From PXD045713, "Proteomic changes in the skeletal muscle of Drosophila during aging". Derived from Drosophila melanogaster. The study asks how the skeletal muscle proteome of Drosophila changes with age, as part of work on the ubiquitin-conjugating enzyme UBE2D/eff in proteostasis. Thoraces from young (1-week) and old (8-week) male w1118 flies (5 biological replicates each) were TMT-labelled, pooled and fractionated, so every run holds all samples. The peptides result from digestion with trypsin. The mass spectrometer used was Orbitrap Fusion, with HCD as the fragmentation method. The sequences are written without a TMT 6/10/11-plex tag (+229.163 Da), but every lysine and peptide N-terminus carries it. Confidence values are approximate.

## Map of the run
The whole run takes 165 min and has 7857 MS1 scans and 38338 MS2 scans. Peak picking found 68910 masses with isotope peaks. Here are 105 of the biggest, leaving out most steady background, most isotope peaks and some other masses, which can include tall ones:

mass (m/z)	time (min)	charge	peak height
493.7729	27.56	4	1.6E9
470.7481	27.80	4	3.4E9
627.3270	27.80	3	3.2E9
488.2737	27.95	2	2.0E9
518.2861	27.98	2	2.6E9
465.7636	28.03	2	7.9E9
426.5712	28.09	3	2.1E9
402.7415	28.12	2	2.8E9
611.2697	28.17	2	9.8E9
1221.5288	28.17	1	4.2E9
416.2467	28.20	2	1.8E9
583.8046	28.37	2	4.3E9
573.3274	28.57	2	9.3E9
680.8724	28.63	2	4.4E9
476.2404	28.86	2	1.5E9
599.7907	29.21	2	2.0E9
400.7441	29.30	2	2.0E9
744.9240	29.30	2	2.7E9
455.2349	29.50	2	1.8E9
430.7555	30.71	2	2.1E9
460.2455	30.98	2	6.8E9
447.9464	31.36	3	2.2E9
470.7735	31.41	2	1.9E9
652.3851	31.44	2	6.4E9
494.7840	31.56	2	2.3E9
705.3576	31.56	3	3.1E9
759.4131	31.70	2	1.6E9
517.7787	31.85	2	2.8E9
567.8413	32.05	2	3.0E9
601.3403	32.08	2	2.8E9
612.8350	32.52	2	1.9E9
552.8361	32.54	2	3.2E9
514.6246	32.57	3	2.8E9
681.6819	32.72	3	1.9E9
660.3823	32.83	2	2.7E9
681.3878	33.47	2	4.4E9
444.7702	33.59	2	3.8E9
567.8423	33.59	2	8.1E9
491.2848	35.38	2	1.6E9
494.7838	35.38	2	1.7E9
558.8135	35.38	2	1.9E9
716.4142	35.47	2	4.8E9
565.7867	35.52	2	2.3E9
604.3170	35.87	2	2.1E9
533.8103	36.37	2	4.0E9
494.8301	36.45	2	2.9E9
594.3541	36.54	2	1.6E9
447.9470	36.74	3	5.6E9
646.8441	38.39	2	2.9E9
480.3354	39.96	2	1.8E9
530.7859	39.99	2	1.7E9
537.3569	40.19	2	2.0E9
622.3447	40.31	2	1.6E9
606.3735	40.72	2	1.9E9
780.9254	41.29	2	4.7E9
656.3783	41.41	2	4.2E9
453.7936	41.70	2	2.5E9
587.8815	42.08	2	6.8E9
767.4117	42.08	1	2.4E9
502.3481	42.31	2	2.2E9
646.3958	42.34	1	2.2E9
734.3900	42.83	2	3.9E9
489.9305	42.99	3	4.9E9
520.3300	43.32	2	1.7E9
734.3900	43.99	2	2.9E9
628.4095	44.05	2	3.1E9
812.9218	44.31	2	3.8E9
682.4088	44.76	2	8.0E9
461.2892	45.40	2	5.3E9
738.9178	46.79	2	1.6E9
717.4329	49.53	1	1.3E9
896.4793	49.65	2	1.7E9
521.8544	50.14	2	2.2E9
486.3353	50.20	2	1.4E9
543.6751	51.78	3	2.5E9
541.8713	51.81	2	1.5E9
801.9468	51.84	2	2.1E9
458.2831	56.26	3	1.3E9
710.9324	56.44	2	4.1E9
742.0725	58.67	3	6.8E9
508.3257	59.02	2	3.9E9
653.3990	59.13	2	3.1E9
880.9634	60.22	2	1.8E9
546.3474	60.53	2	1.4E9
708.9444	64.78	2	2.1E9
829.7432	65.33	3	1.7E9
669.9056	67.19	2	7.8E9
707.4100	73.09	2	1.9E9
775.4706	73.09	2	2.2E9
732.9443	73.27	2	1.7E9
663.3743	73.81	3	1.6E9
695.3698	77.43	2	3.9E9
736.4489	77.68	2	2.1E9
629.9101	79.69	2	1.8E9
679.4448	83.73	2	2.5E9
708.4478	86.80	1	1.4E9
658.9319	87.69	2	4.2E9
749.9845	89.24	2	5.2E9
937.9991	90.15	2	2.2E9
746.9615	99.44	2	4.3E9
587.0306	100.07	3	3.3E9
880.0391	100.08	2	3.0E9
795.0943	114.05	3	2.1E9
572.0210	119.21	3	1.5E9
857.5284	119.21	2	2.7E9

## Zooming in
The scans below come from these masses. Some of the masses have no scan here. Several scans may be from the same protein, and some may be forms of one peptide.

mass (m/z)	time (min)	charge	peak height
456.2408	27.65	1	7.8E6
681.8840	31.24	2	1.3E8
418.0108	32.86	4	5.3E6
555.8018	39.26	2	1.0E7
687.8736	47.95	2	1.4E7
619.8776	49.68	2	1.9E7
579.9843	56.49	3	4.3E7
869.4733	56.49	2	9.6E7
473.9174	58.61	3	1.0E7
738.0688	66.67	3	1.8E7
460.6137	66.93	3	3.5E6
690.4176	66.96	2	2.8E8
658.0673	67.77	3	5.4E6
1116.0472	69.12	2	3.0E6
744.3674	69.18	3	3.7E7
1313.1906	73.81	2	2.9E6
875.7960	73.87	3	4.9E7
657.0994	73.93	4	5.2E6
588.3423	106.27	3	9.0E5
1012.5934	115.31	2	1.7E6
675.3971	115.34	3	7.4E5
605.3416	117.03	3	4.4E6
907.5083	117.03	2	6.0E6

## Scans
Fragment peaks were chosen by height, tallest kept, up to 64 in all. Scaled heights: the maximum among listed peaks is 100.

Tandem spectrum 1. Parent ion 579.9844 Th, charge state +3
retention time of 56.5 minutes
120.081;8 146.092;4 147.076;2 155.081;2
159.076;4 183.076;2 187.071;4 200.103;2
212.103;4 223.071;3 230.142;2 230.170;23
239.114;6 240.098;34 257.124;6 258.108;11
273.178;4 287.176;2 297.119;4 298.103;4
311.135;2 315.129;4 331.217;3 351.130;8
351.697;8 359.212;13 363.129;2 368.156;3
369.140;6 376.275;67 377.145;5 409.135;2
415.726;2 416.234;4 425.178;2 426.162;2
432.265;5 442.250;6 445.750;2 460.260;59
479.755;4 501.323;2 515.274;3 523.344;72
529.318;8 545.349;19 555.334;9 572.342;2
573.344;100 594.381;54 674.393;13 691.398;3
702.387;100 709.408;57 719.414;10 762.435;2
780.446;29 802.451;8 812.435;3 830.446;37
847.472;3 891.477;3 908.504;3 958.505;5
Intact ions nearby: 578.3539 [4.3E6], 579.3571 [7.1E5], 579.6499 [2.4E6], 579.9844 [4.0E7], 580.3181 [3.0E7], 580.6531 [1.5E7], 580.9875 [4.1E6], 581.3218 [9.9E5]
Peak annotations: 376.275 [y1+] | 523.344 [y2+] | 594.381 [y3+] | 709.408 [y4+] | 780.446 [y5+] | 908.504 [y6+] | 359.212 [b1+] | 460.260 [b2+] | 573.344 [b3+] | 702.387 [b4+] | 830.446 [b5+] | 958.505 [b6+] | 691.398 [y4-H2O+] | 762.435 [y5-H2O+] | 891.477 [y6-NH3+] | 445.750 [y6-H2O++] | 442.250 [b2-H2O+] | 555.334 [b3-H2O+] | 812.435 [b5-H2O+] | 331.217 [a1+] | 432.265 [a2+] | 545.349 [a3+] | 674.393 [a4+] | 802.451 [a5+] | 159.076 [int AD-CO] | 187.071 [int AD] | 200.103 [int QA] | 240.098 [int EQ-H2O] | 257.124 [int QQ] | 258.108 [int EQ] | 315.129 [int QAD] | 120.081 [imm(F)] | 230.170 [intact tag]
Peptide: ETIEQQADAFK [secure, 99%]

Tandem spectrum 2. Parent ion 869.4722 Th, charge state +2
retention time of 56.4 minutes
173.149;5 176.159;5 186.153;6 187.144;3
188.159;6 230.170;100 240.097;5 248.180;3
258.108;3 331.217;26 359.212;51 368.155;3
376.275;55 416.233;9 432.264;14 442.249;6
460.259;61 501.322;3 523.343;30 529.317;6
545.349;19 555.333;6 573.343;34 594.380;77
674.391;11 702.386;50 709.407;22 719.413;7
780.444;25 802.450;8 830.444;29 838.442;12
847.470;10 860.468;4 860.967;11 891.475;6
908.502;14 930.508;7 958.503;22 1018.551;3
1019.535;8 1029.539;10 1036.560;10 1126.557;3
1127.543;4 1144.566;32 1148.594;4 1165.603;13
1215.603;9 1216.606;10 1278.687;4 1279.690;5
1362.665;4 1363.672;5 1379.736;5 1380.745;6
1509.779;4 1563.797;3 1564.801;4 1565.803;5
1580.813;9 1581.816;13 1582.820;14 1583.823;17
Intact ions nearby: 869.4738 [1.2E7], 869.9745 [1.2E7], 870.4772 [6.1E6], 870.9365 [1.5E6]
The same neutral mass as scan 1, at another charge and at about the same time. Recurring here: scan 1's b5+, b6+, y1+, y2+, y3+, y4+, y5+ and y6+.
Peak annotations: 376.275 [y1+] | 523.343 [y2+] | 594.380 [y3+] | 709.407 [y4+] | 780.444 [y5+] | 908.502 [y6+] | 1036.560 [y7+] | 1165.603 [y8+] | 1278.687 [y9+] | 1379.736 [y10+] | 359.212 [b1+] | 460.259 [b2+] | 573.343 [b3+] | 702.386 [b4+] | 830.444 [b5+] | 958.503 [b6+] | 1029.539 [b7+] | 1144.566 [b8+] | 1215.603 [b9+] | 1362.665 [b10+] | 891.475 [y6-NH3+] | 1018.551 [y7-H2O+] | 1019.535 [y7-NH3+] | 442.249 [b2-H2O+] | 555.333 [b3-H2O+] | 1126.557 [b8-H2O+] | 1127.543 [b8-NH3+] | 331.217 [a1+] | 432.264 [a2+] | 545.349 [a3+] | 674.391 [a4+] | 802.450 [a5+] | 930.508 [a6+] | 860.468 [precursor-H2O++] | 860.967 [precursor-NH3++] | 240.097 [int EQ-H2O] | 258.108 [int EQ] | 230.170 [intact tag] | 1216.606 [b9+ M+1] | 1279.690 [y9+ M+1] | 1363.672 [b10+ M+1] | 1380.745 [y10+ M+1]
Peptide: ETIEQQADAFK [secure, 99%]

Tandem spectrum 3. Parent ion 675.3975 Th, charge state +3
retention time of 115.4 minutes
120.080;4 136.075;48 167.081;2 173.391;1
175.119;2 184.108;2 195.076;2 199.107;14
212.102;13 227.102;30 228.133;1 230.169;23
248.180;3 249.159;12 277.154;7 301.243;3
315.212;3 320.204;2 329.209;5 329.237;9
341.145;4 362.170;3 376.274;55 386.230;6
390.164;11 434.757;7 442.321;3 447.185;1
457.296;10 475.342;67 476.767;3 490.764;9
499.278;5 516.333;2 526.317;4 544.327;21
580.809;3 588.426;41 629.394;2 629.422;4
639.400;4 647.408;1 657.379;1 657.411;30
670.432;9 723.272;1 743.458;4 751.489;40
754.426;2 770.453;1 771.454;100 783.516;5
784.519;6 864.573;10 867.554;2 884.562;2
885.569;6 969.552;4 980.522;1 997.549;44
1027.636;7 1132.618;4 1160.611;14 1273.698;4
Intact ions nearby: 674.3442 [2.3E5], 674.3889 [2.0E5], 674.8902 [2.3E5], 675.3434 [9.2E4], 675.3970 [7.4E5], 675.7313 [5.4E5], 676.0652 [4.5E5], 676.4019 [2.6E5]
Peak annotations: 376.274 [y1+] | 475.342 [y2+] | 588.426 [y3+] | 751.489 [y4+] | 864.573 [y5+] | 1027.636 [y6+] | 329.237 [b1+] | 457.296 [b2+] | 544.327 [b3+] | 657.411 [b4+] | 771.454 [b5+] | 997.549 [b7+] | 1160.611 [b8+] | 1273.698 [b9+] | 526.317 [b3-H2O+] | 639.400 [b4-H2O+] | 754.426 [b5-NH3+] | 980.522 [b7-NH3+] | 301.243 [a1+] | 516.333 [a3+] | 743.458 [a5+] | 969.552 [a7+] | 1132.618 [a8+] | 184.108 [int NP-CO] | 199.107 [int PE-CO] | 212.102 [int NP] | 227.102 [int PE] | 228.133 [int IN] | 249.159 [int YL-CO] | 277.154 [int YL] | 341.145 [int NPE] | 390.164 [int PEY] | 136.075 [imm(Y)] | 230.169 [intact tag]
Peptide: VQSINPEYLYLVK [secure, 99%]

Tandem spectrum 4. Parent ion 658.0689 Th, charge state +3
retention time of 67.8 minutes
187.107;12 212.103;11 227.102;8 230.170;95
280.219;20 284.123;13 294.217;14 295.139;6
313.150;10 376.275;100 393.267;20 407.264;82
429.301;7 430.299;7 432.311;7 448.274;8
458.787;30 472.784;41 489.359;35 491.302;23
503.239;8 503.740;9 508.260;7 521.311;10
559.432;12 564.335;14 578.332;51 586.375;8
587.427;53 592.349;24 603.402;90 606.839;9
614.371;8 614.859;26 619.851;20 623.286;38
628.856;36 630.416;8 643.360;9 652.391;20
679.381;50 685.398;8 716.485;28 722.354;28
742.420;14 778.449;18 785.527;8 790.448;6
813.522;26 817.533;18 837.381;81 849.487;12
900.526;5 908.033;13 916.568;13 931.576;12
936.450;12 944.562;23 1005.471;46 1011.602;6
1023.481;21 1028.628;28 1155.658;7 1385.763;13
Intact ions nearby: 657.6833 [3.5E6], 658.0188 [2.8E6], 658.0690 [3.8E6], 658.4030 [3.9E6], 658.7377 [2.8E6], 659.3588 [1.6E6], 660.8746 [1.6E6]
Peak annotations: 376.275 [y1+] | 489.359 [y2+] | 603.402 [y3+] | 716.485 [y4+] | 817.533 [y5+] | 931.576 [y6+] | 1028.628 [y7+] | 1385.763 [y10+] | 587.427 [b1+] | 294.217 [b1++] | 813.522 [b3+] | 407.264 [b3++] | 944.562 [b4+] | 472.784 [b4++] | 521.311 [b5++] | 1155.658 [b6+] | 578.332 [b6++] | 628.856 [b7++] | 685.398 [b8++] | 742.420 [b9++] | 586.375 [y3-NH3+] | 1011.602 [y7-NH3+] | 619.851 [b7-H2O++] | 790.448 [b10-NH3++] | 559.432 [a1+] | 785.527 [a3+] | 916.568 [a4+] | 652.391 [precursor-NH3+++] | 212.103 [int PN] | 227.102 [int PE] | 295.139 [int PNT-H2O] | 313.150 [int PNT] | 230.170 [intact tag]
Peptide: KPEMPNTINLK [secure, 99%]
Looks chimeric with: YDDVDVSVAVSTDK, 3+, precursor 657.68. Ions: 491.302 [y2+] | 508.260 [b2+] | 592.349 [y3+] | 623.286 [b3+] | 679.381 [y4+] | 722.354 [b4+] | 778.449 [y5+] | 837.381 [b5+] | 849.487 [y6+] | 936.450 [b6+] | 1023.481 [b7+]

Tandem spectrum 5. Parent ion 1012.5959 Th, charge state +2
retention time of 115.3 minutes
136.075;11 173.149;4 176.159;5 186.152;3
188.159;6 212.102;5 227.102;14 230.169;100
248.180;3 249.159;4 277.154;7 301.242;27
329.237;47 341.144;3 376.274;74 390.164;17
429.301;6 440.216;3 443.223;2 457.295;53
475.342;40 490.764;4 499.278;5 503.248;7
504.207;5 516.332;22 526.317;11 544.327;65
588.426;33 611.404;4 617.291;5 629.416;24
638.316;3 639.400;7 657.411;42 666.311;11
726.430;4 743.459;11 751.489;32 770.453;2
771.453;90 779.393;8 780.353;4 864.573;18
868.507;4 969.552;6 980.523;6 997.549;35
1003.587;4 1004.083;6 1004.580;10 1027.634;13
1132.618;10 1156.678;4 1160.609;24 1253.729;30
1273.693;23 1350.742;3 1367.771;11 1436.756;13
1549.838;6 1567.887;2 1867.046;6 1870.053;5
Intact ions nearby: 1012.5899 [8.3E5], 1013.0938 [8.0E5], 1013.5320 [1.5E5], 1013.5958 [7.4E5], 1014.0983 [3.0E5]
The same neutral mass as scan 3, in a different charge state and at about the same time. Recurring here: scan 3's b8+, b9+, y1+, y2+, y3+, y4+, y5+ and y6+.
Peak annotations: 376.274 [y1+] | 475.342 [y2+] | 588.426 [y3+] | 751.489 [y4+] | 864.573 [y5+] | 1027.634 [y6+] | 1156.678 [y7+] | 1253.729 [y8+] | 1367.771 [y9+] | 1567.887 [y11+] | 329.237 [b1+] | 457.295 [b2+] | 544.327 [b3+] | 657.411 [b4+] | 771.453 [b5+] | 868.507 [b6+] | 997.549 [b7+] | 1160.609 [b8+] | 1273.693 [b9+] | 1436.756 [b10+] | 1549.838 [b11+] | 1350.742 [y9-NH3+] | 526.317 [b3-H2O+] | 639.400 [b4-H2O+] | 980.523 [b7-NH3+] | 301.242 [a1+] | 429.301 [a2+] | 516.332 [a3+] | 629.416 [a4+] | 743.459 [a5+] | 969.552 [a7+] | 1132.618 [a8+] | 1003.587 [precursor-H2O++] | 1004.083 [precursor-NH3++] | 212.102 [int NP] | 227.102 [int PE] | 249.159 [int YL-CO] | 277.154 [int YL] | 341.144 [int NPE] | 390.164 [int PEY] | 440.216 [int YLY] | 443.223 [int QSIN] | 503.248 [int PEYL] | 504.207 [int NPEY] | 666.311 [int PEYLY] | 779.393 [int PEYLYL] | 136.075 [imm(Y)] | 230.169 [intact tag] | 1004.580 [precursor-NH3++ M+1]
Peptide: VQSINPEYLYLVK [secure, 99%]

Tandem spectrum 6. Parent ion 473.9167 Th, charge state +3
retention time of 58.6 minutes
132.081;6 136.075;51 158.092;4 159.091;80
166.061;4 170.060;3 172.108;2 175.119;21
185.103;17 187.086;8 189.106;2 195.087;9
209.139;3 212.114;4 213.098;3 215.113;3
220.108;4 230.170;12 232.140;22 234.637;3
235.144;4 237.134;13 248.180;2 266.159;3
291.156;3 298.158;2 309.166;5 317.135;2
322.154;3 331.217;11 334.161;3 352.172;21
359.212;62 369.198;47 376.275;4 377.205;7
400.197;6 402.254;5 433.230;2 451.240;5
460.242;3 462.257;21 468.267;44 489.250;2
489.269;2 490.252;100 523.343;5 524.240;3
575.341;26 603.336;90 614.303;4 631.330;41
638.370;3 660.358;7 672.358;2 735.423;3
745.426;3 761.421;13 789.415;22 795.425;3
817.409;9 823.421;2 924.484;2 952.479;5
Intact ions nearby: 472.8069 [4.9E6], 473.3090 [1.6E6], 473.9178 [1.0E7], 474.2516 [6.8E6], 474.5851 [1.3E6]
Peak annotations: 175.119 [y1+] | 232.140 [y2+] | 369.198 [y3+] | 185.103 [y3++] | 468.267 [y4+] | 234.637 [y4++] | 631.330 [y5+] | 817.409 [y6+] | 359.212 [b1+] | 490.252 [b2+] | 603.336 [b3+] | 789.415 [b4+] | 952.479 [b5+] | 158.092 [y1-NH3+] | 215.113 [y2-NH3+] | 352.172 [y3-NH3+] | 451.240 [y4-NH3+] | 614.303 [y5-NH3+] | 331.217 [a1+] | 462.257 [a2+] | 575.341 [a3+] | 761.421 [a4+] | 924.484 [a5+] | 195.087 [int HG] | 209.139 [int VH-CO] | 237.134 [int VH] | 400.197 [int YVH] | 136.075 [imm(Y)] | 159.091 [imm(W)] | 230.170 [intact tag]
Peptide: EMLWYVHGR [secure, 99%]

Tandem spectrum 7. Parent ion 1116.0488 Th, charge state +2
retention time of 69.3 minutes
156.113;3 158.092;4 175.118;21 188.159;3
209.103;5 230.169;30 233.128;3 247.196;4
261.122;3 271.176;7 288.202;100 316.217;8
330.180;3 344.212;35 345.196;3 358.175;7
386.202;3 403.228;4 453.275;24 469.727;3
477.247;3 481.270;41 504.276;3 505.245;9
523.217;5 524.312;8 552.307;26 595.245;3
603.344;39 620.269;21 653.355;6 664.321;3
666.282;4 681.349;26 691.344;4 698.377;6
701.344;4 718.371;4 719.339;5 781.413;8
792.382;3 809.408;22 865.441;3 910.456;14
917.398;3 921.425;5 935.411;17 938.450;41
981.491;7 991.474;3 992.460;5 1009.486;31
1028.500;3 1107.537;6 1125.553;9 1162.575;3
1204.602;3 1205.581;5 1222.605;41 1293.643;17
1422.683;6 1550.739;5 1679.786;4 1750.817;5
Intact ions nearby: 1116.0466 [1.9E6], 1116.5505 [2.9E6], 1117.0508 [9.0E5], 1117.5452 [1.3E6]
Peak annotations: 175.118 [y1+] | 288.202 [y2+] | 403.228 [y3+] | 504.276 [y4+] | 603.344 [y5+] | 718.371 [y6+] | 865.441 [y7+] | 1028.500 [y8+] | 1125.553 [y9+] | 1222.605 [y10+] | 1293.643 [y11+] | 1422.683 [y12+] | 1550.739 [y13+] | 1679.786 [y14+] | 1750.817 [y15+] | 344.212 [b1+] | 481.270 [b2+] | 552.307 [b3+] | 681.349 [b4+] | 809.408 [b5+] | 938.450 [b6+] | 1009.486 [b7+] | 158.092 [y1-NH3+] | 271.176 [y2-NH3+] | 386.202 [y3-NH3+] | 701.344 [y6-NH3+] | 1204.602 [y10-H2O+] | 1205.581 [y10-NH3+] | 664.321 [b4-NH3+] | 792.382 [b5-NH3+] | 921.425 [b6-NH3+] | 991.474 [b7-H2O+] | 992.460 [b7-NH3+] | 316.217 [a1+] | 453.275 [a2+] | 524.312 [a3+] | 653.355 [a4+] | 781.413 [a5+] | 910.456 [a6+] | 981.491 [a7+] | 1107.537 [precursor-NH3++] | 209.103 [int HA] | 233.128 [int PY-CO] | 261.122 [int PY] | 358.175 [int PPY] | 505.245 [int PPYF] | 523.217 [int PYFD] | 620.269 [int PPYFD] | 719.339 [int PPYFDV] | 230.169 [intact tag]
Peptide: NHAEQEAPPYFDVTDLR [secure, 99%]

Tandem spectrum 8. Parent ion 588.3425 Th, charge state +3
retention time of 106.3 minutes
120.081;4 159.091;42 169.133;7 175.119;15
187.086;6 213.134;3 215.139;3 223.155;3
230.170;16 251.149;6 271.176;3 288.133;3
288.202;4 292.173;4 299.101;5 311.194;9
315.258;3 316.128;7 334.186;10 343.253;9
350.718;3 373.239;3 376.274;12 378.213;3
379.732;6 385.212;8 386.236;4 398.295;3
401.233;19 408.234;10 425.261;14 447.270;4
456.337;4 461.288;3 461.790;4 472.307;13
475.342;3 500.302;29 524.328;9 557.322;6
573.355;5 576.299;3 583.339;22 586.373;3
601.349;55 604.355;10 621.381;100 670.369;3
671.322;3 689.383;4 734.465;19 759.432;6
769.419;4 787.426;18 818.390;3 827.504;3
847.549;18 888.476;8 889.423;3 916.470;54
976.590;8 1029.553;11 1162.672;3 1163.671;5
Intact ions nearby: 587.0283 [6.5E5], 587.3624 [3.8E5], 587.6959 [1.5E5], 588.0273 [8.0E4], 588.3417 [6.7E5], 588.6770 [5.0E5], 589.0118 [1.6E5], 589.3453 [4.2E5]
Peak annotations: 175.119 [y1+] | 288.202 [y2+] | 425.261 [y3+] | 213.134 [y3++] | 524.328 [y4+] | 621.381 [y5+] | 311.194 [y5++] | 734.465 [y6+] | 847.549 [y7+] | 976.590 [y8+] | 1162.672 [y9+] | 401.233 [b2+] | 500.302 [b3+] | 601.349 [b4+] | 787.426 [b5+] | 916.470 [b6+] | 1029.553 [b7+] | 271.176 [y2-NH3+] | 408.234 [y3-NH3+] | 604.355 [y5-NH3+] | 583.339 [b4-H2O+] | 769.419 [b5-H2O+] | 373.239 [a2+] | 472.307 [a3+] | 573.355 [a4+] | 759.432 [a5+] | 888.476 [a6+] | 223.155 [int HL-CO] | 251.149 [int HL] | 288.133 [int TW] | 316.128 [int WE] | 334.186 [int PVH] | 447.270 [int LPVH] | 159.091 [imm(W)] | 230.170 [intact tag] | 1163.671 [y9+ M+1]
Peptide: GNVTWELLPVHLR [secure, 99%]

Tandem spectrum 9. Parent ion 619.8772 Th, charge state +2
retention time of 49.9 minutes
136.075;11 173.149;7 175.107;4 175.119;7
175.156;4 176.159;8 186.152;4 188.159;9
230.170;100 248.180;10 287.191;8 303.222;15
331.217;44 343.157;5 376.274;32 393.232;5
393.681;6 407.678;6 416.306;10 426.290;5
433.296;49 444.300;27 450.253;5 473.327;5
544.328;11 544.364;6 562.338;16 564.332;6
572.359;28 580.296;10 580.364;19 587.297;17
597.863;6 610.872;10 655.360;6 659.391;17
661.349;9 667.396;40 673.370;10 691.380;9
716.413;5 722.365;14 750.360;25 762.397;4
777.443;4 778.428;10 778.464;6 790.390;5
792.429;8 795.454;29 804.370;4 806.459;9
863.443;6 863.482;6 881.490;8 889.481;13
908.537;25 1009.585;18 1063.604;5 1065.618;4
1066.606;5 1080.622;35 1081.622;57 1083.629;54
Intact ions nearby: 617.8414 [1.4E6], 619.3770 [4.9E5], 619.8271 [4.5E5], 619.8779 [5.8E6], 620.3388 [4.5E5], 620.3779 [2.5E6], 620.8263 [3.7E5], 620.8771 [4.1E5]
Peak annotations: 376.274 [y1+] | 433.296 [y2+] | 580.364 [y3+] | 667.396 [y4+] | 795.454 [y5+] | 908.537 [y6+] | 331.217 [b1+] | 444.300 [b2+] | 572.359 [b3+] | 659.391 [b4+] | 806.459 [b5+] | 863.482 [b6+] | 777.443 [y5-H2O+] | 778.428 [y5-NH3+] | 426.290 [b2-H2O+] | 303.222 [a1+] | 416.306 [a2+] | 544.364 [a3+] | 778.464 [a5+] | 610.872 [precursor-H2O++] | 230.170 [intact tag]
Peptide: TIQSFGK [secure, 99%]

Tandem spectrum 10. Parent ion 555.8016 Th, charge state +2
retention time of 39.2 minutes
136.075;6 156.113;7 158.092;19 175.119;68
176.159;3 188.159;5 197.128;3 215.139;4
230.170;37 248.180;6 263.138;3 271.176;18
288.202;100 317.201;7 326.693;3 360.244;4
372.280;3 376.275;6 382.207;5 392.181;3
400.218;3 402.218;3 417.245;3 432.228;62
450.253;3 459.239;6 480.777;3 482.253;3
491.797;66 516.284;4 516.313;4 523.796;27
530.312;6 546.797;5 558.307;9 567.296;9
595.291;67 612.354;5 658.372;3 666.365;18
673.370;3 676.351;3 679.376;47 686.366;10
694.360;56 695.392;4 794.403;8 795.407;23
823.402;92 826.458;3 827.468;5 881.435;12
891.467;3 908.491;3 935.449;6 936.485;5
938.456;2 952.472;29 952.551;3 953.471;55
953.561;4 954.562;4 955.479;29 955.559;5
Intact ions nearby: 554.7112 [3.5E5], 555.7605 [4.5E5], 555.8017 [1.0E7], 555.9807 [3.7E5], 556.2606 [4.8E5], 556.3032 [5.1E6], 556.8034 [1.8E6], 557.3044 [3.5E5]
Peak annotations: 175.119 [y1+] | 288.202 [y2+] | 417.245 [y3+] | 516.313 [y4+] | 679.376 [y5+] | 794.403 [y6+] | 317.201 [b1+] | 432.228 [b2+] | 595.291 [b3+] | 694.360 [b4+] | 823.402 [b5+] | 936.485 [b6+] | 158.092 [y1-NH3+] | 271.176 [y2-NH3+] | 400.218 [y3-NH3+] | 676.351 [b4-H2O+] | 567.296 [a3+] | 666.365 [a4+] | 795.407 [a5+] | 908.491 [a6+] | 546.797 [precursor-H2O++] | 263.138 [int YV] | 392.181 [int YVE] | 136.075 [imm(Y)] | 230.170 [intact tag]
Peptide: SDYVELR [secure, 99%]

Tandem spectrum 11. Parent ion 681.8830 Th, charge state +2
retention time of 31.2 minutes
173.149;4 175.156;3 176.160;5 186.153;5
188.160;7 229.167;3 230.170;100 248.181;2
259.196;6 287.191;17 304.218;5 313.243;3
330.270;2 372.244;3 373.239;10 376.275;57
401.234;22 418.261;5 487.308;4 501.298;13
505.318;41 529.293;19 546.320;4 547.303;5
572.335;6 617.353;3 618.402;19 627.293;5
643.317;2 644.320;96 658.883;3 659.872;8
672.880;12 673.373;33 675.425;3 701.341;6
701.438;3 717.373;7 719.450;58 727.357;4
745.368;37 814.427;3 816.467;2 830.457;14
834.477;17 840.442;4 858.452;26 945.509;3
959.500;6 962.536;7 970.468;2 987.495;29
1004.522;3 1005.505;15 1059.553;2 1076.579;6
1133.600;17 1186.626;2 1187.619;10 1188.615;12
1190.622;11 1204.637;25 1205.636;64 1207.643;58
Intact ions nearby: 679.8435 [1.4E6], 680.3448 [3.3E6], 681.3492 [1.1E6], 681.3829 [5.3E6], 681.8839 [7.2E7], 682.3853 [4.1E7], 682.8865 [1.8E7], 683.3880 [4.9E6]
Peak annotations: 376.275 [y1+] | 505.318 [y2+] | 618.402 [y3+] | 719.450 [y4+] | 834.477 [y5+] | 962.536 [y6+] | 1076.579 [y7+] | 287.191 [b1+] | 401.234 [b2+] | 529.293 [b3+] | 644.320 [b4+] | 745.368 [b5+] | 858.452 [b6+] | 987.495 [b7+] | 487.308 [y2-H2O+] | 701.438 [y4-H2O+] | 816.467 [y5-H2O+] | 945.509 [y6-NH3+] | 1059.553 [y7-NH3+] | 627.293 [b4-NH3+] | 727.357 [b5-H2O+] | 840.442 [b6-H2O+] | 970.468 [b7-NH3+] | 259.196 [a1+] | 373.239 [a2+] | 501.298 [a3+] | 717.373 [a5+] | 830.457 [a6+] | 959.500 [a7+] | 672.880 [precursor-H2O++] | 673.373 [precursor-NH3++] | 230.170 [intact tag]
Peptide: GNQDTIEK [secure, 99%]

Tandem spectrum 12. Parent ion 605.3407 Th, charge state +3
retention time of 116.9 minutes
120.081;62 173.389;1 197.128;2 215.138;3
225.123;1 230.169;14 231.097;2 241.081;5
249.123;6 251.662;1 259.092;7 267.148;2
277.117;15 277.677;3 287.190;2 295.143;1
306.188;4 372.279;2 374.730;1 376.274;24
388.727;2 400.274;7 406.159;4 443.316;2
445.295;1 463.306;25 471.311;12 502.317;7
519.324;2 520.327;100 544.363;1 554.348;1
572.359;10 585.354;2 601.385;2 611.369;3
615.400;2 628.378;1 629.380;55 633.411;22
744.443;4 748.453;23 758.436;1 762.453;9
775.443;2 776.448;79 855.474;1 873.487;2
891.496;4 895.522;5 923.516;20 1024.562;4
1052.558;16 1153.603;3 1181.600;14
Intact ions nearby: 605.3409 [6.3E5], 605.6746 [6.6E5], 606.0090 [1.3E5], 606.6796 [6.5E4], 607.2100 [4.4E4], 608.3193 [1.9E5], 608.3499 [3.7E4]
Peak annotations: 376.274 [y1+] | 463.306 [y2+] | 520.327 [y3+] | 633.411 [y4+] | 762.453 [y5+] | 891.496 [y6+] | 287.190 [b1+] | 400.274 [b2+] | 471.311 [b3+] | 572.359 [b4+] | 629.380 [b5+] | 776.448 [b6+] | 923.516 [b7+] | 1052.558 [b8+] | 1181.600 [b9+] | 445.295 [y2-H2O+] | 502.317 [y3-H2O+] | 251.662 [y3-H2O++] | 615.400 [y4-H2O+] | 744.443 [y5-H2O+] | 873.487 [y6-H2O+] | 554.348 [b4-H2O+] | 611.369 [b5-H2O+] | 758.436 [b6-H2O+] | 372.279 [a2+] | 443.316 [a3+] | 544.363 [a4+] | 601.385 [a5+] | 748.453 [a6+] | 895.522 [a7+] | 1024.562 [a8+] | 1153.603 [a9+] | 231.097 [int EE-CO] | 241.081 [int EE-H2O] | 249.123 [int FE-CO] | 259.092 [int EE] | 267.148 [int FF-CO] | 277.117 [int FE] | 295.143 [int FF] | 406.159 [int FEE] | 120.081 [imm(F)] | 230.169 [intact tag]
Peptide: GLATGFFEELGSK [secure, 99%]

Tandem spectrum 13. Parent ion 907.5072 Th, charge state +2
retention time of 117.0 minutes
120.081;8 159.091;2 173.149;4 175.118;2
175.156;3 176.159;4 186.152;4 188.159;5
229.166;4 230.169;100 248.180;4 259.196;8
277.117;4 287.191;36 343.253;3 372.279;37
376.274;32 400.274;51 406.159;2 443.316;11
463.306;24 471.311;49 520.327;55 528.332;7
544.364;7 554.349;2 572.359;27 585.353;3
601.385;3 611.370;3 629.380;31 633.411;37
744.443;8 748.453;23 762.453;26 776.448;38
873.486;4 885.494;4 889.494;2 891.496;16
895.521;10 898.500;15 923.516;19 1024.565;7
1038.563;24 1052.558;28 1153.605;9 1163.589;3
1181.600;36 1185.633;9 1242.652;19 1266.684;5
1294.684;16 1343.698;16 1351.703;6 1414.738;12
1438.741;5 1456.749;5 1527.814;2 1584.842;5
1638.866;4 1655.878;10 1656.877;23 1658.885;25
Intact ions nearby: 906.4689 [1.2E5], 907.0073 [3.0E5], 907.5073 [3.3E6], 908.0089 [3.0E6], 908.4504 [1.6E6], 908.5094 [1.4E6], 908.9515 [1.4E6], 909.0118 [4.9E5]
Same neutral mass as scan 12, at another charge and at about the same time. The peaks in common include that scan's b8+, b9+, y1+, y2+, y3+, y4+, y5+ and y6+.
Peak annotations: 376.274 [y1+] | 463.306 [y2+] | 520.327 [y3+] | 633.411 [y4+] | 762.453 [y5+] | 891.496 [y6+] | 1038.563 [y7+] | 1185.633 [y8+] | 1242.652 [y9+] | 1343.698 [y10+] | 1414.738 [y11+] | 1527.814 [y12+] | 287.191 [b1+] | 400.274 [b2+] | 471.311 [b3+] | 572.359 [b4+] | 629.380 [b5+] | 776.448 [b6+] | 923.516 [b7+] | 1052.558 [b8+] | 1181.600 [b9+] | 1294.684 [b10+] | 1351.703 [b11+] | 1438.741 [b12+] | 744.443 [y5-H2O+] | 873.486 [y6-H2O+] | 554.349 [b4-H2O+] | 611.370 [b5-H2O+] | 1163.589 [b9-H2O+] | 259.196 [a1+] | 372.279 [a2+] | 443.316 [a3+] | 544.364 [a4+] | 601.385 [a5+] | 748.453 [a6+] | 895.521 [a7+] | 1024.565 [a8+] | 1153.605 [a9+] | 1266.684 [a10+] | 898.500 [precursor-H2O++] | 277.117 [int FE] | 406.159 [int FEE] | 120.081 [imm(F)] | 230.169 [intact tag]
Peptide: GLATGFFEELGSK [secure, 99%]

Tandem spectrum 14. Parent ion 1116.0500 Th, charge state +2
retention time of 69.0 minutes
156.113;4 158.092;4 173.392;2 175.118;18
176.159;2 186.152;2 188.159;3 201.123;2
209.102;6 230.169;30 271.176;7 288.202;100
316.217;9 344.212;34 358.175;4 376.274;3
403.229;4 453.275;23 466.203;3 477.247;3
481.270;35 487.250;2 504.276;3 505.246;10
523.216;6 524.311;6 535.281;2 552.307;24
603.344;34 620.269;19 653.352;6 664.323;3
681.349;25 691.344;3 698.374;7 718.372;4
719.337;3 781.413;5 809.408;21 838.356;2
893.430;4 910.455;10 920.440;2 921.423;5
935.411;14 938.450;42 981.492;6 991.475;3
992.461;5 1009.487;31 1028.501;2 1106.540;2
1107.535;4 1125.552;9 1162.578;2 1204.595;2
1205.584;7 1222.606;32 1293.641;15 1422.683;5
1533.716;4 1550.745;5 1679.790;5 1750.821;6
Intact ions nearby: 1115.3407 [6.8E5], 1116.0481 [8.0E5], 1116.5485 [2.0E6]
The same precursor as scan 7 and at about the same time. The peaks in common include scan 7's y8+, y9+, y10+, y11+, y12+, y13+, y14+ and y15+.
Peak annotations: 175.118 [y1+] | 288.202 [y2+] | 403.229 [y3+] | 504.276 [y4+] | 603.344 [y5+] | 718.372 [y6+] | 1028.501 [y8+] | 1125.552 [y9+] | 1222.606 [y10+] | 1293.641 [y11+] | 1422.683 [y12+] | 1550.745 [y13+] | 1679.790 [y14+] | 1750.821 [y15+] | 344.212 [b1+] | 481.270 [b2+] | 552.307 [b3+] | 681.349 [b4+] | 809.408 [b5+] | 938.450 [b6+] | 1009.487 [b7+] | 1106.540 [b8+] | 158.092 [y1-NH3+] | 271.176 [y2-NH3+] | 487.250 [y4-NH3+] | 1204.595 [y10-H2O+] | 1205.584 [y10-NH3+] | 1533.716 [y13-NH3+] | 535.281 [b3-NH3+] | 664.323 [b4-NH3+] | 920.440 [b6-H2O+] | 921.423 [b6-NH3+] | 991.475 [b7-H2O+] | 992.461 [b7-NH3+] | 316.217 [a1+] | 453.275 [a2+] | 524.311 [a3+] | 653.352 [a4+] | 781.413 [a5+] | 910.455 [a6+] | 981.492 [a7+] | 1107.535 [precursor-NH3++] | 201.123 [int VT] | 209.102 [int HA] | 358.175 [int PPY] | 466.203 [int HAEQ] | 505.246 [int PPYF] | 523.216 [int PYFD] | 620.269 [int PPYFD] | 719.337 [int PPYFDV] | 230.169 [intact tag]
Peptide: NHAEQEAPPYFDVTDLR [secure, 99%]

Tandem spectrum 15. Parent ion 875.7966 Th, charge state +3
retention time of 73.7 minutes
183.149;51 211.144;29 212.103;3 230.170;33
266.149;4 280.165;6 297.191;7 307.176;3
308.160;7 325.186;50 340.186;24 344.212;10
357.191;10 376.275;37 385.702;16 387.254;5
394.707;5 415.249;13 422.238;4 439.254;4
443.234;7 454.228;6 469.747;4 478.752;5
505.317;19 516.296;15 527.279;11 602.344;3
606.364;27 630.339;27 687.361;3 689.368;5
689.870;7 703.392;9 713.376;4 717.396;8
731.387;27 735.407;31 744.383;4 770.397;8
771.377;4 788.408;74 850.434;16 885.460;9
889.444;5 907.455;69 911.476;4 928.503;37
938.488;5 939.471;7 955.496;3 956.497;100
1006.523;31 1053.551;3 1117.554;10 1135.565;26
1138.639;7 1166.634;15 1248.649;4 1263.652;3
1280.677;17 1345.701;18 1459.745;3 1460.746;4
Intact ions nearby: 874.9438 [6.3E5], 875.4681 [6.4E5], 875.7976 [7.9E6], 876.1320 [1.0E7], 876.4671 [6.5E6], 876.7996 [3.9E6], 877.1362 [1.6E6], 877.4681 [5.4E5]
Peak annotations: 376.275 [y1+] | 505.317 [y2+] | 606.364 [y3+] | 735.407 [y4+] | 850.434 [y5+] | 907.455 [y6+] | 454.228 [y6++] | 1006.523 [y7+] | 1135.565 [y8+] | 1248.649 [y9+] | 1345.701 [y10+] | 1459.745 [y11+] | 344.212 [b1+] | 415.249 [b2+] | 516.296 [b3+] | 630.339 [b4+] | 731.387 [b5+] | 788.408 [b6+] | 885.460 [b7+] | 956.497 [b8+] | 1053.551 [b9+] | 1166.634 [b10+] | 1280.677 [b11+] | 717.396 [y4-H2O+] | 889.444 [y6-H2O+] | 1117.554 [y8-H2O+] | 713.376 [b5-H2O+] | 770.397 [b6-H2O+] | 771.377 [b6-NH3+] | 938.488 [b8-H2O+] | 939.471 [b8-NH3+] | 1263.652 [b11-NH3+] | 387.254 [a2+] | 602.344 [a4+] | 703.392 [a5+] | 928.503 [a8+] | 1138.639 [a10+] | 183.149 [int PI-CO] | 211.144 [int PI] | 212.103 [int NP] | 266.149 [int PAP] | 325.186 [int PIN] | 340.186 [int PIE] | 422.238 [int PINP] | 439.254 [int PIEV] | 230.170 [intact tag] | 1460.746 [y11+ M+1]
Peptide: NATNTGPAPINPIEVGDETEK [secure, 99%]

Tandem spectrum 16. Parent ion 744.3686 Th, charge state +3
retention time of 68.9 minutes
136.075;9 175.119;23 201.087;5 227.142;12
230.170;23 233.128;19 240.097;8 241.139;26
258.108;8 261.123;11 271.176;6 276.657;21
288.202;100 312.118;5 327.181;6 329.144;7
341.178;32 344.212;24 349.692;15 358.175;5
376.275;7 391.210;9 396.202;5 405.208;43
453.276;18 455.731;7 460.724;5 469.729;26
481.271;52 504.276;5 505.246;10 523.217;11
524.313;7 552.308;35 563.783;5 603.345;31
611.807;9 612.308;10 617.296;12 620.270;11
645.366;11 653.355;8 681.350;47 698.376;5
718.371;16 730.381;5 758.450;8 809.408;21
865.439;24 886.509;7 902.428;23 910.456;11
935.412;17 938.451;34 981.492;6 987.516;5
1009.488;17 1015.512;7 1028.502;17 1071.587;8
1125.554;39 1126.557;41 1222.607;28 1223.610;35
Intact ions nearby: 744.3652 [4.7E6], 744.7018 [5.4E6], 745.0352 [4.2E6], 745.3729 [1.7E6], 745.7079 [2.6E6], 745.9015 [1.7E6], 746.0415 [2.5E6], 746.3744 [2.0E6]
Same neutral mass as scan 7, in a different charge state and at about the same time. The peaks in common include that scan's y2+, y4+, y5+, y6+, y7+, y8+, y9+ and y10+.
Peak annotations: 175.119 [y1+] | 288.202 [y2+] | 504.276 [y4+] | 603.345 [y5+] | 718.371 [y6+] | 865.439 [y7+] | 1028.502 [y8+] | 1125.554 [y9+] | 1222.607 [y10+] | 611.807 [y10++] | 344.212 [b1+] | 481.271 [b2+] | 241.139 [b2++] | 552.308 [b3+] | 276.657 [b3++] | 681.350 [b4+] | 341.178 [b4++] | 809.408 [b5+] | 405.208 [b5++] | 938.451 [b6+] | 469.729 [b6++] | 1009.488 [b7+] | 505.246 [b7++] | 271.176 [y2-NH3+] | 396.202 [b5-H2O++] | 460.724 [b6-H2O++] | 453.276 [a2+] | 524.313 [a3+] | 653.355 [a4+] | 910.456 [a6+] | 981.492 [a7+] | 201.087 [int AE] | 233.128 [int PY-CO] | 240.097 [int EQ-H2O] | 258.108 [int EQ] | 261.123 [int PY] | 329.144 [int AEQ] | 358.175 [int PPY] | 523.217 [int PYFD] | 620.270 [int PPYFD] | 136.075 [imm(Y)] | 230.170 [intact tag] | 612.308 [y10++ M+1] | 1126.557 [y9+ M+1] | 1223.610 [y10+ M+1]
Peptide: NHAEQEAPPYFDVTDLR [secure, 99%]

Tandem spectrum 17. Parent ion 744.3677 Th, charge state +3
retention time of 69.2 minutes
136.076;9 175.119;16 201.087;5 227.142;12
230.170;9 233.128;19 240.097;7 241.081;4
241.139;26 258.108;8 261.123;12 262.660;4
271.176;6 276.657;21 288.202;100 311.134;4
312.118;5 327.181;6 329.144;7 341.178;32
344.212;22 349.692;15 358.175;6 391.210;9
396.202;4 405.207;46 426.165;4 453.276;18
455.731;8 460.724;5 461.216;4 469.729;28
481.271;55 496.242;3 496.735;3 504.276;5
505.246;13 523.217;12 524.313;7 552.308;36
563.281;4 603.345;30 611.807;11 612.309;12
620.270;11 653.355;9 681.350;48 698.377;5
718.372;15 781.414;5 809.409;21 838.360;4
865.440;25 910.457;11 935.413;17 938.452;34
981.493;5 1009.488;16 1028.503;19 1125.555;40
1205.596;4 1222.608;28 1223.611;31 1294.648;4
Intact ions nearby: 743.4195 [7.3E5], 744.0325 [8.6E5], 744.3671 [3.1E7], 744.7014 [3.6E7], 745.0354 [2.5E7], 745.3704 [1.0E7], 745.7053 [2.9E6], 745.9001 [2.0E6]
Same neutral mass as scan 7, in a different charge state and at about the same time. Shared peaks include that scan's y2+, y4+, y5+, y6+, y7+, y8+, y9+ and y10+.
Peak annotations: 175.119 [y1+] | 288.202 [y2+] | 504.276 [y4+] | 603.345 [y5+] | 718.372 [y6+] | 865.440 [y7+] | 1028.503 [y8+] | 1125.555 [y9+] | 563.281 [y9++] | 1222.608 [y10+] | 611.807 [y10++] | 344.212 [b1+] | 481.271 [b2+] | 241.139 [b2++] | 552.308 [b3+] | 276.657 [b3++] | 681.350 [b4+] | 341.178 [b4++] | 809.409 [b5+] | 405.207 [b5++] | 938.452 [b6+] | 469.729 [b6++] | 1009.488 [b7+] | 505.246 [b7++] | 271.176 [y2-NH3+] | 396.202 [b5-H2O++] | 460.724 [b6-H2O++] | 461.216 [b6-NH3++] | 496.242 [b7-H2O++] | 496.735 [b7-NH3++] | 453.276 [a2+] | 524.313 [a3+] | 653.355 [a4+] | 781.414 [a5+] | 910.457 [a6+] | 981.493 [a7+] | 201.087 [int AE] | 233.128 [int PY-CO] | 240.097 [int EQ-H2O] | 258.108 [int EQ] | 261.123 [int PY] | 311.134 [int AEQ-H2O] | 329.144 [int AEQ] | 358.175 [int PPY] | 426.165 [int YFD] | 523.217 [int PYFD] | 620.270 [int PPYFD] | 136.076 [imm(Y)] | 230.170 [intact tag] | 612.309 [y10++ M+1] | 1223.611 [y10+ M+1]
Peptide: NHAEQEAPPYFDVTDLR [secure, 99%]

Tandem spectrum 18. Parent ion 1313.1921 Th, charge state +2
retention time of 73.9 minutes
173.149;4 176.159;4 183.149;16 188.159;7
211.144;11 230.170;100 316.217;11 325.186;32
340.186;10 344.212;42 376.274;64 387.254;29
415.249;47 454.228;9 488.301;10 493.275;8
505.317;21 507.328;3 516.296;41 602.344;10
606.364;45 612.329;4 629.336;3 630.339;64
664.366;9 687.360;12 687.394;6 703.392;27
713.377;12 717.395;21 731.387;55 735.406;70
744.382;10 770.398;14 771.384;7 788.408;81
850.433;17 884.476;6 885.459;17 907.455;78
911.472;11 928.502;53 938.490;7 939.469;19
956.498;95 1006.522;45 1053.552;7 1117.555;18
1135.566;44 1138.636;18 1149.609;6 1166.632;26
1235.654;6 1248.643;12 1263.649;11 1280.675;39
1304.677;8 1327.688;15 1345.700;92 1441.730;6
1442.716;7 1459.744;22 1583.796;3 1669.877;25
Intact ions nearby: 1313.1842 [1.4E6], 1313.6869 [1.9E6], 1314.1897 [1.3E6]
Same neutral mass as scan 15, in a different charge state and at about the same time. The peaks in common include scan 15's y4+, y5+, y6+, y7+, y8+, y9+, y10+ and y11+.
Peak annotations: 376.274 [y1+] | 505.317 [y2+] | 606.364 [y3+] | 735.406 [y4+] | 850.433 [y5+] | 907.455 [y6+] | 1006.522 [y7+] | 1135.566 [y8+] | 1248.643 [y9+] | 1345.700 [y10+] | 1459.744 [y11+] | 1669.877 [y13+] | 344.212 [b1+] | 415.249 [b2+] | 516.296 [b3+] | 630.339 [b4+] | 731.387 [b5+] | 788.408 [b6+] | 885.459 [b7+] | 956.498 [b8+] | 1053.552 [b9+] | 1166.632 [b10+] | 1280.675 [b11+] | 717.395 [y4-H2O+] | 1117.555 [y8-H2O+] | 1327.688 [y10-H2O+] | 1441.730 [y11-H2O+] | 1442.716 [y11-NH3+] | 612.329 [b4-H2O+] | 713.377 [b5-H2O+] | 770.398 [b6-H2O+] | 771.384 [b6-NH3+] | 938.490 [b8-H2O+] | 939.469 [b8-NH3+] | 1149.609 [b10-NH3+] | 1263.649 [b11-NH3+] | 316.217 [a1+] | 387.254 [a2+] | 488.301 [a3+] | 602.344 [a4+] | 703.392 [a5+] | 928.502 [a8+] | 1138.636 [a10+] | 1304.677 [precursor-NH3++] | 183.149 [int PI-CO] | 211.144 [int PI] | 325.186 [int PIN] | 340.186 [int PIE] | 454.228 [int NPIE] | 493.275 [int PAPIN] | 664.366 [int PINPIE] | 230.170 [intact tag]
Peptide: NATNTGPAPINPIEVGDETEK [secure, 99%]

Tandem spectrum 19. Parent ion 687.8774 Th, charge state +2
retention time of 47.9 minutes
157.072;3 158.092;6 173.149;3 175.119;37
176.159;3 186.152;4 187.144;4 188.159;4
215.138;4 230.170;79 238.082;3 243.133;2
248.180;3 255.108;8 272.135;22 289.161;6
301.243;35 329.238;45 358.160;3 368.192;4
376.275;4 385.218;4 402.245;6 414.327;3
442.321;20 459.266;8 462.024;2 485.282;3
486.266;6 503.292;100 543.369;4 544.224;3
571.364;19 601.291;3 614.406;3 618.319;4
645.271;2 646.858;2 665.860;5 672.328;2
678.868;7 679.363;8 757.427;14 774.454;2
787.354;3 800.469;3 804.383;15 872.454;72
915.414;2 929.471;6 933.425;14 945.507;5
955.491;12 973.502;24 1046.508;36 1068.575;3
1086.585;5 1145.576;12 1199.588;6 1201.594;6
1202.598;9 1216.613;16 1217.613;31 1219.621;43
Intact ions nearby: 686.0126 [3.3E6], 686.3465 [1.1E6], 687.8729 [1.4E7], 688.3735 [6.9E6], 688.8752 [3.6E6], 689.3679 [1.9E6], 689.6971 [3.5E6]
Peak annotations: 175.119 [y1+] | 289.161 [y2+] | 402.245 [y3+] | 503.292 [y4+] | 618.319 [y5+] | 804.383 [y7+] | 933.425 [y8+] | 1046.508 [y9+] | 329.238 [b1+] | 442.321 [b2+] | 571.364 [b3+] | 757.427 [b5+] | 872.454 [b6+] | 973.502 [b7+] | 1086.585 [b8+] | 158.092 [y1-NH3+] | 272.135 [y2-NH3+] | 385.218 [y3-NH3+] | 485.282 [y4-H2O+] | 486.266 [y4-NH3+] | 601.291 [y5-NH3+] | 672.328 [y6-NH3+] | 787.354 [y7-NH3+] | 915.414 [y8-H2O+] | 955.491 [b7-H2O+] | 1068.575 [b8-H2O+] | 301.243 [a1+] | 414.327 [a2+] | 543.369 [a3+] | 945.507 [a7+] | 678.868 [precursor-H2O++] | 679.363 [precursor-NH3++] | 187.144 [int TL-CO] | 215.138 [int TL] | 243.133 [int LE] | 358.160 [int LED] | 230.170 [intact tag]
Peptide: VLEDADTLNR [probable, 90%]

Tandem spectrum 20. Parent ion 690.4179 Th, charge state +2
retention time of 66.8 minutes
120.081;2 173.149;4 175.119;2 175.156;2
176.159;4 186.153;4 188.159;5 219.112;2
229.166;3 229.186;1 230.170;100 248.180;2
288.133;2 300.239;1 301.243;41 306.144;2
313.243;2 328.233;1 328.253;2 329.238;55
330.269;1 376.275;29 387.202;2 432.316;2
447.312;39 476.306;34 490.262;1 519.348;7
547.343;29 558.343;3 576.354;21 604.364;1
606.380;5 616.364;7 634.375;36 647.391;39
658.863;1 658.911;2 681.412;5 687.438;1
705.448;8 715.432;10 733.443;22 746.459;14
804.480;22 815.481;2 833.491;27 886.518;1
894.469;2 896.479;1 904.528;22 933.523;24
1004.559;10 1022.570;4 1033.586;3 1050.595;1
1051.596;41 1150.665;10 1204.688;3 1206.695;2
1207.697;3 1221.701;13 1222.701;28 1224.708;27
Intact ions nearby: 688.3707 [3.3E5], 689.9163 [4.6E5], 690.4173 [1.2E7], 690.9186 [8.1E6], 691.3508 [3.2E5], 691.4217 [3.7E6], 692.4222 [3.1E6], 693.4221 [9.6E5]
Peak annotations: 376.275 [y1+] | 447.312 [y2+] | 576.354 [y3+] | 904.528 [y6+] | 1051.596 [y7+] | 329.238 [b1+] | 476.306 [b2+] | 804.480 [b5+] | 933.523 [b6+] | 1004.559 [b7+] | 558.343 [y3-H2O+] | 886.518 [y6-H2O+] | 1033.586 [y7-H2O+] | 301.243 [a1+] | 681.412 [precursor-H2O++] | 120.081 [imm(F)] | 230.170 [intact tag]
Peptide: VFVTQEAK [probable, 90%]

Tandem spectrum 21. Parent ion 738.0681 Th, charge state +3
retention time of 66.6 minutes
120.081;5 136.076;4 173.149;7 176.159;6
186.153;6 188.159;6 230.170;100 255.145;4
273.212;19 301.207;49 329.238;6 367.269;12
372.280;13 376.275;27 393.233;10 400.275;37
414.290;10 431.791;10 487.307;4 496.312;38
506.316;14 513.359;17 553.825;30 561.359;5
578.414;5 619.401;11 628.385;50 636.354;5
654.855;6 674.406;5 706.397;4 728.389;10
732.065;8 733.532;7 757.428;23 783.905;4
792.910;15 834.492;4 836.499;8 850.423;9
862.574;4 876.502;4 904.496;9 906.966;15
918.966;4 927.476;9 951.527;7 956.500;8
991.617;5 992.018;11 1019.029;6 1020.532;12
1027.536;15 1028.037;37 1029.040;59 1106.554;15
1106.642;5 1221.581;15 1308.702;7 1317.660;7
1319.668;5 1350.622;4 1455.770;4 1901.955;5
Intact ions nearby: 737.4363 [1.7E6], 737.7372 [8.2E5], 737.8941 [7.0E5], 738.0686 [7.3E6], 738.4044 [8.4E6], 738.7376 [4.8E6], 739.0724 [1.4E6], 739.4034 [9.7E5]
Peak annotations: 376.275 [y1+] | 733.532 [y2+] | 367.269 [y2++] | 862.574 [y3+] | 431.791 [y3++] | 991.617 [y4+] | 496.312 [y4++] | 1106.642 [y5+] | 553.825 [y5++] | 1308.702 [y7+] | 654.855 [y7++] | 1455.770 [y8+] | 728.389 [y8++] | 792.910 [y9++] | 850.423 [y10++] | 906.966 [y11++] | 956.500 [y12++] | 301.207 [b1+] | 400.275 [b2+] | 513.359 [b3+] | 628.385 [b4+] | 757.428 [b5+] | 904.496 [b6+] | 1106.554 [b8+] | 1221.581 [b9+] | 1350.622 [b10+] | 918.966 [b12++] | 487.307 [y4-H2O++] | 783.905 [y9-H2O++] | 273.212 [a1+] | 372.280 [a2+] | 876.502 [a6+] | 732.065 [precursor-H2O+++] | 120.081 [imm(F)] | 230.170 [intact tag]
Peptide: AVLDEFSDDEEKK [secure, 99%]

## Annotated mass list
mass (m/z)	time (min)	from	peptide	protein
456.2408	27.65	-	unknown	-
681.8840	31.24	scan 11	GNQDTIEK	Mdh2
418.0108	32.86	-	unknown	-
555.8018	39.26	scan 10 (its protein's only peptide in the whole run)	SDYVELR	Cubn (rests on one peptide)
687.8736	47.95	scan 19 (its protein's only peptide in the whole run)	VLEDADTLNR	GH08043p (Q9VHX2) (rests on one peptide)
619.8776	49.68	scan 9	TIQSFGK	Chro
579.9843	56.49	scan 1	ETIEQQADAFK	Opa1
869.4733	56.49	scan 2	ETIEQQADAFK	Opa1
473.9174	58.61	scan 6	EMLWYVHGR	GH08048p (Q9V9W4)
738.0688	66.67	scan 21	AVLDEFSDDEEKK	Opa1
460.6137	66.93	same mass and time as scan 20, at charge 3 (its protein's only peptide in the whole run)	VFVTQEAK	Abl (rests on one peptide)
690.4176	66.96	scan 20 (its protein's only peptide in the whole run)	VFVTQEAK	Abl (rests on one peptide)
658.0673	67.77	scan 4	KPEMPNTINLK	Chro
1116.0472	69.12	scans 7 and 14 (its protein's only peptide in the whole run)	NHAEQEAPPYFDVTDLR	FI23916p1 (Q9W259) (rests on one peptide)
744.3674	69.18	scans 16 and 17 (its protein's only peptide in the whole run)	NHAEQEAPPYFDVTDLR	FI23916p1 (Q9W259) (rests on one peptide)
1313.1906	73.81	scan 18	NATNTGPAPINPIEVGDETEK	GH08048p (Q9V9W4)
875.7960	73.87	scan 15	NATNTGPAPINPIEVGDETEK	GH08048p (Q9V9W4)
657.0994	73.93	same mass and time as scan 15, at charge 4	NATNTGPAPINPIEVGDETEK	GH08048p (Q9V9W4)
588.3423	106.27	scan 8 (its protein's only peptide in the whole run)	GNVTWELLPVHLR	Protein FAM91A1 (Q9XZ12) (rests on one peptide)
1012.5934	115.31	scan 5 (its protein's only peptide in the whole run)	VQSINPEYLYLVK	mtTFB2 (rests on one peptide)
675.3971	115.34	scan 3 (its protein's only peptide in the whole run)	VQSINPEYLYLVK	mtTFB2 (rests on one peptide)
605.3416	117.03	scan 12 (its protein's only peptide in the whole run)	GLATGFFEELGSK	TotA (rests on one peptide)
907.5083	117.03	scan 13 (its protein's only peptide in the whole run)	GLATGFFEELGSK	TotA (rests on one peptide)

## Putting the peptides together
- Scans 1, 2 and 21: 2 peptides of Dynamin-like GTPase OPA1, mitochondrial (Opa1, A1Z9N0). These scans cover residues 569-579 and 924-936 of its 972 residues.
- Scans 4 and 9: 2 peptides of SD06626p (Chro, Q8T9D1). These scans cover residues 116-122 and 463-473 of its 926 residues.
- Scans 6, 15 and 18: 2 peptides of GH08048p (Dmel\CG1774, Q9V9W4). These scans cover residues 231-251 and 435-443 of its 472 residues.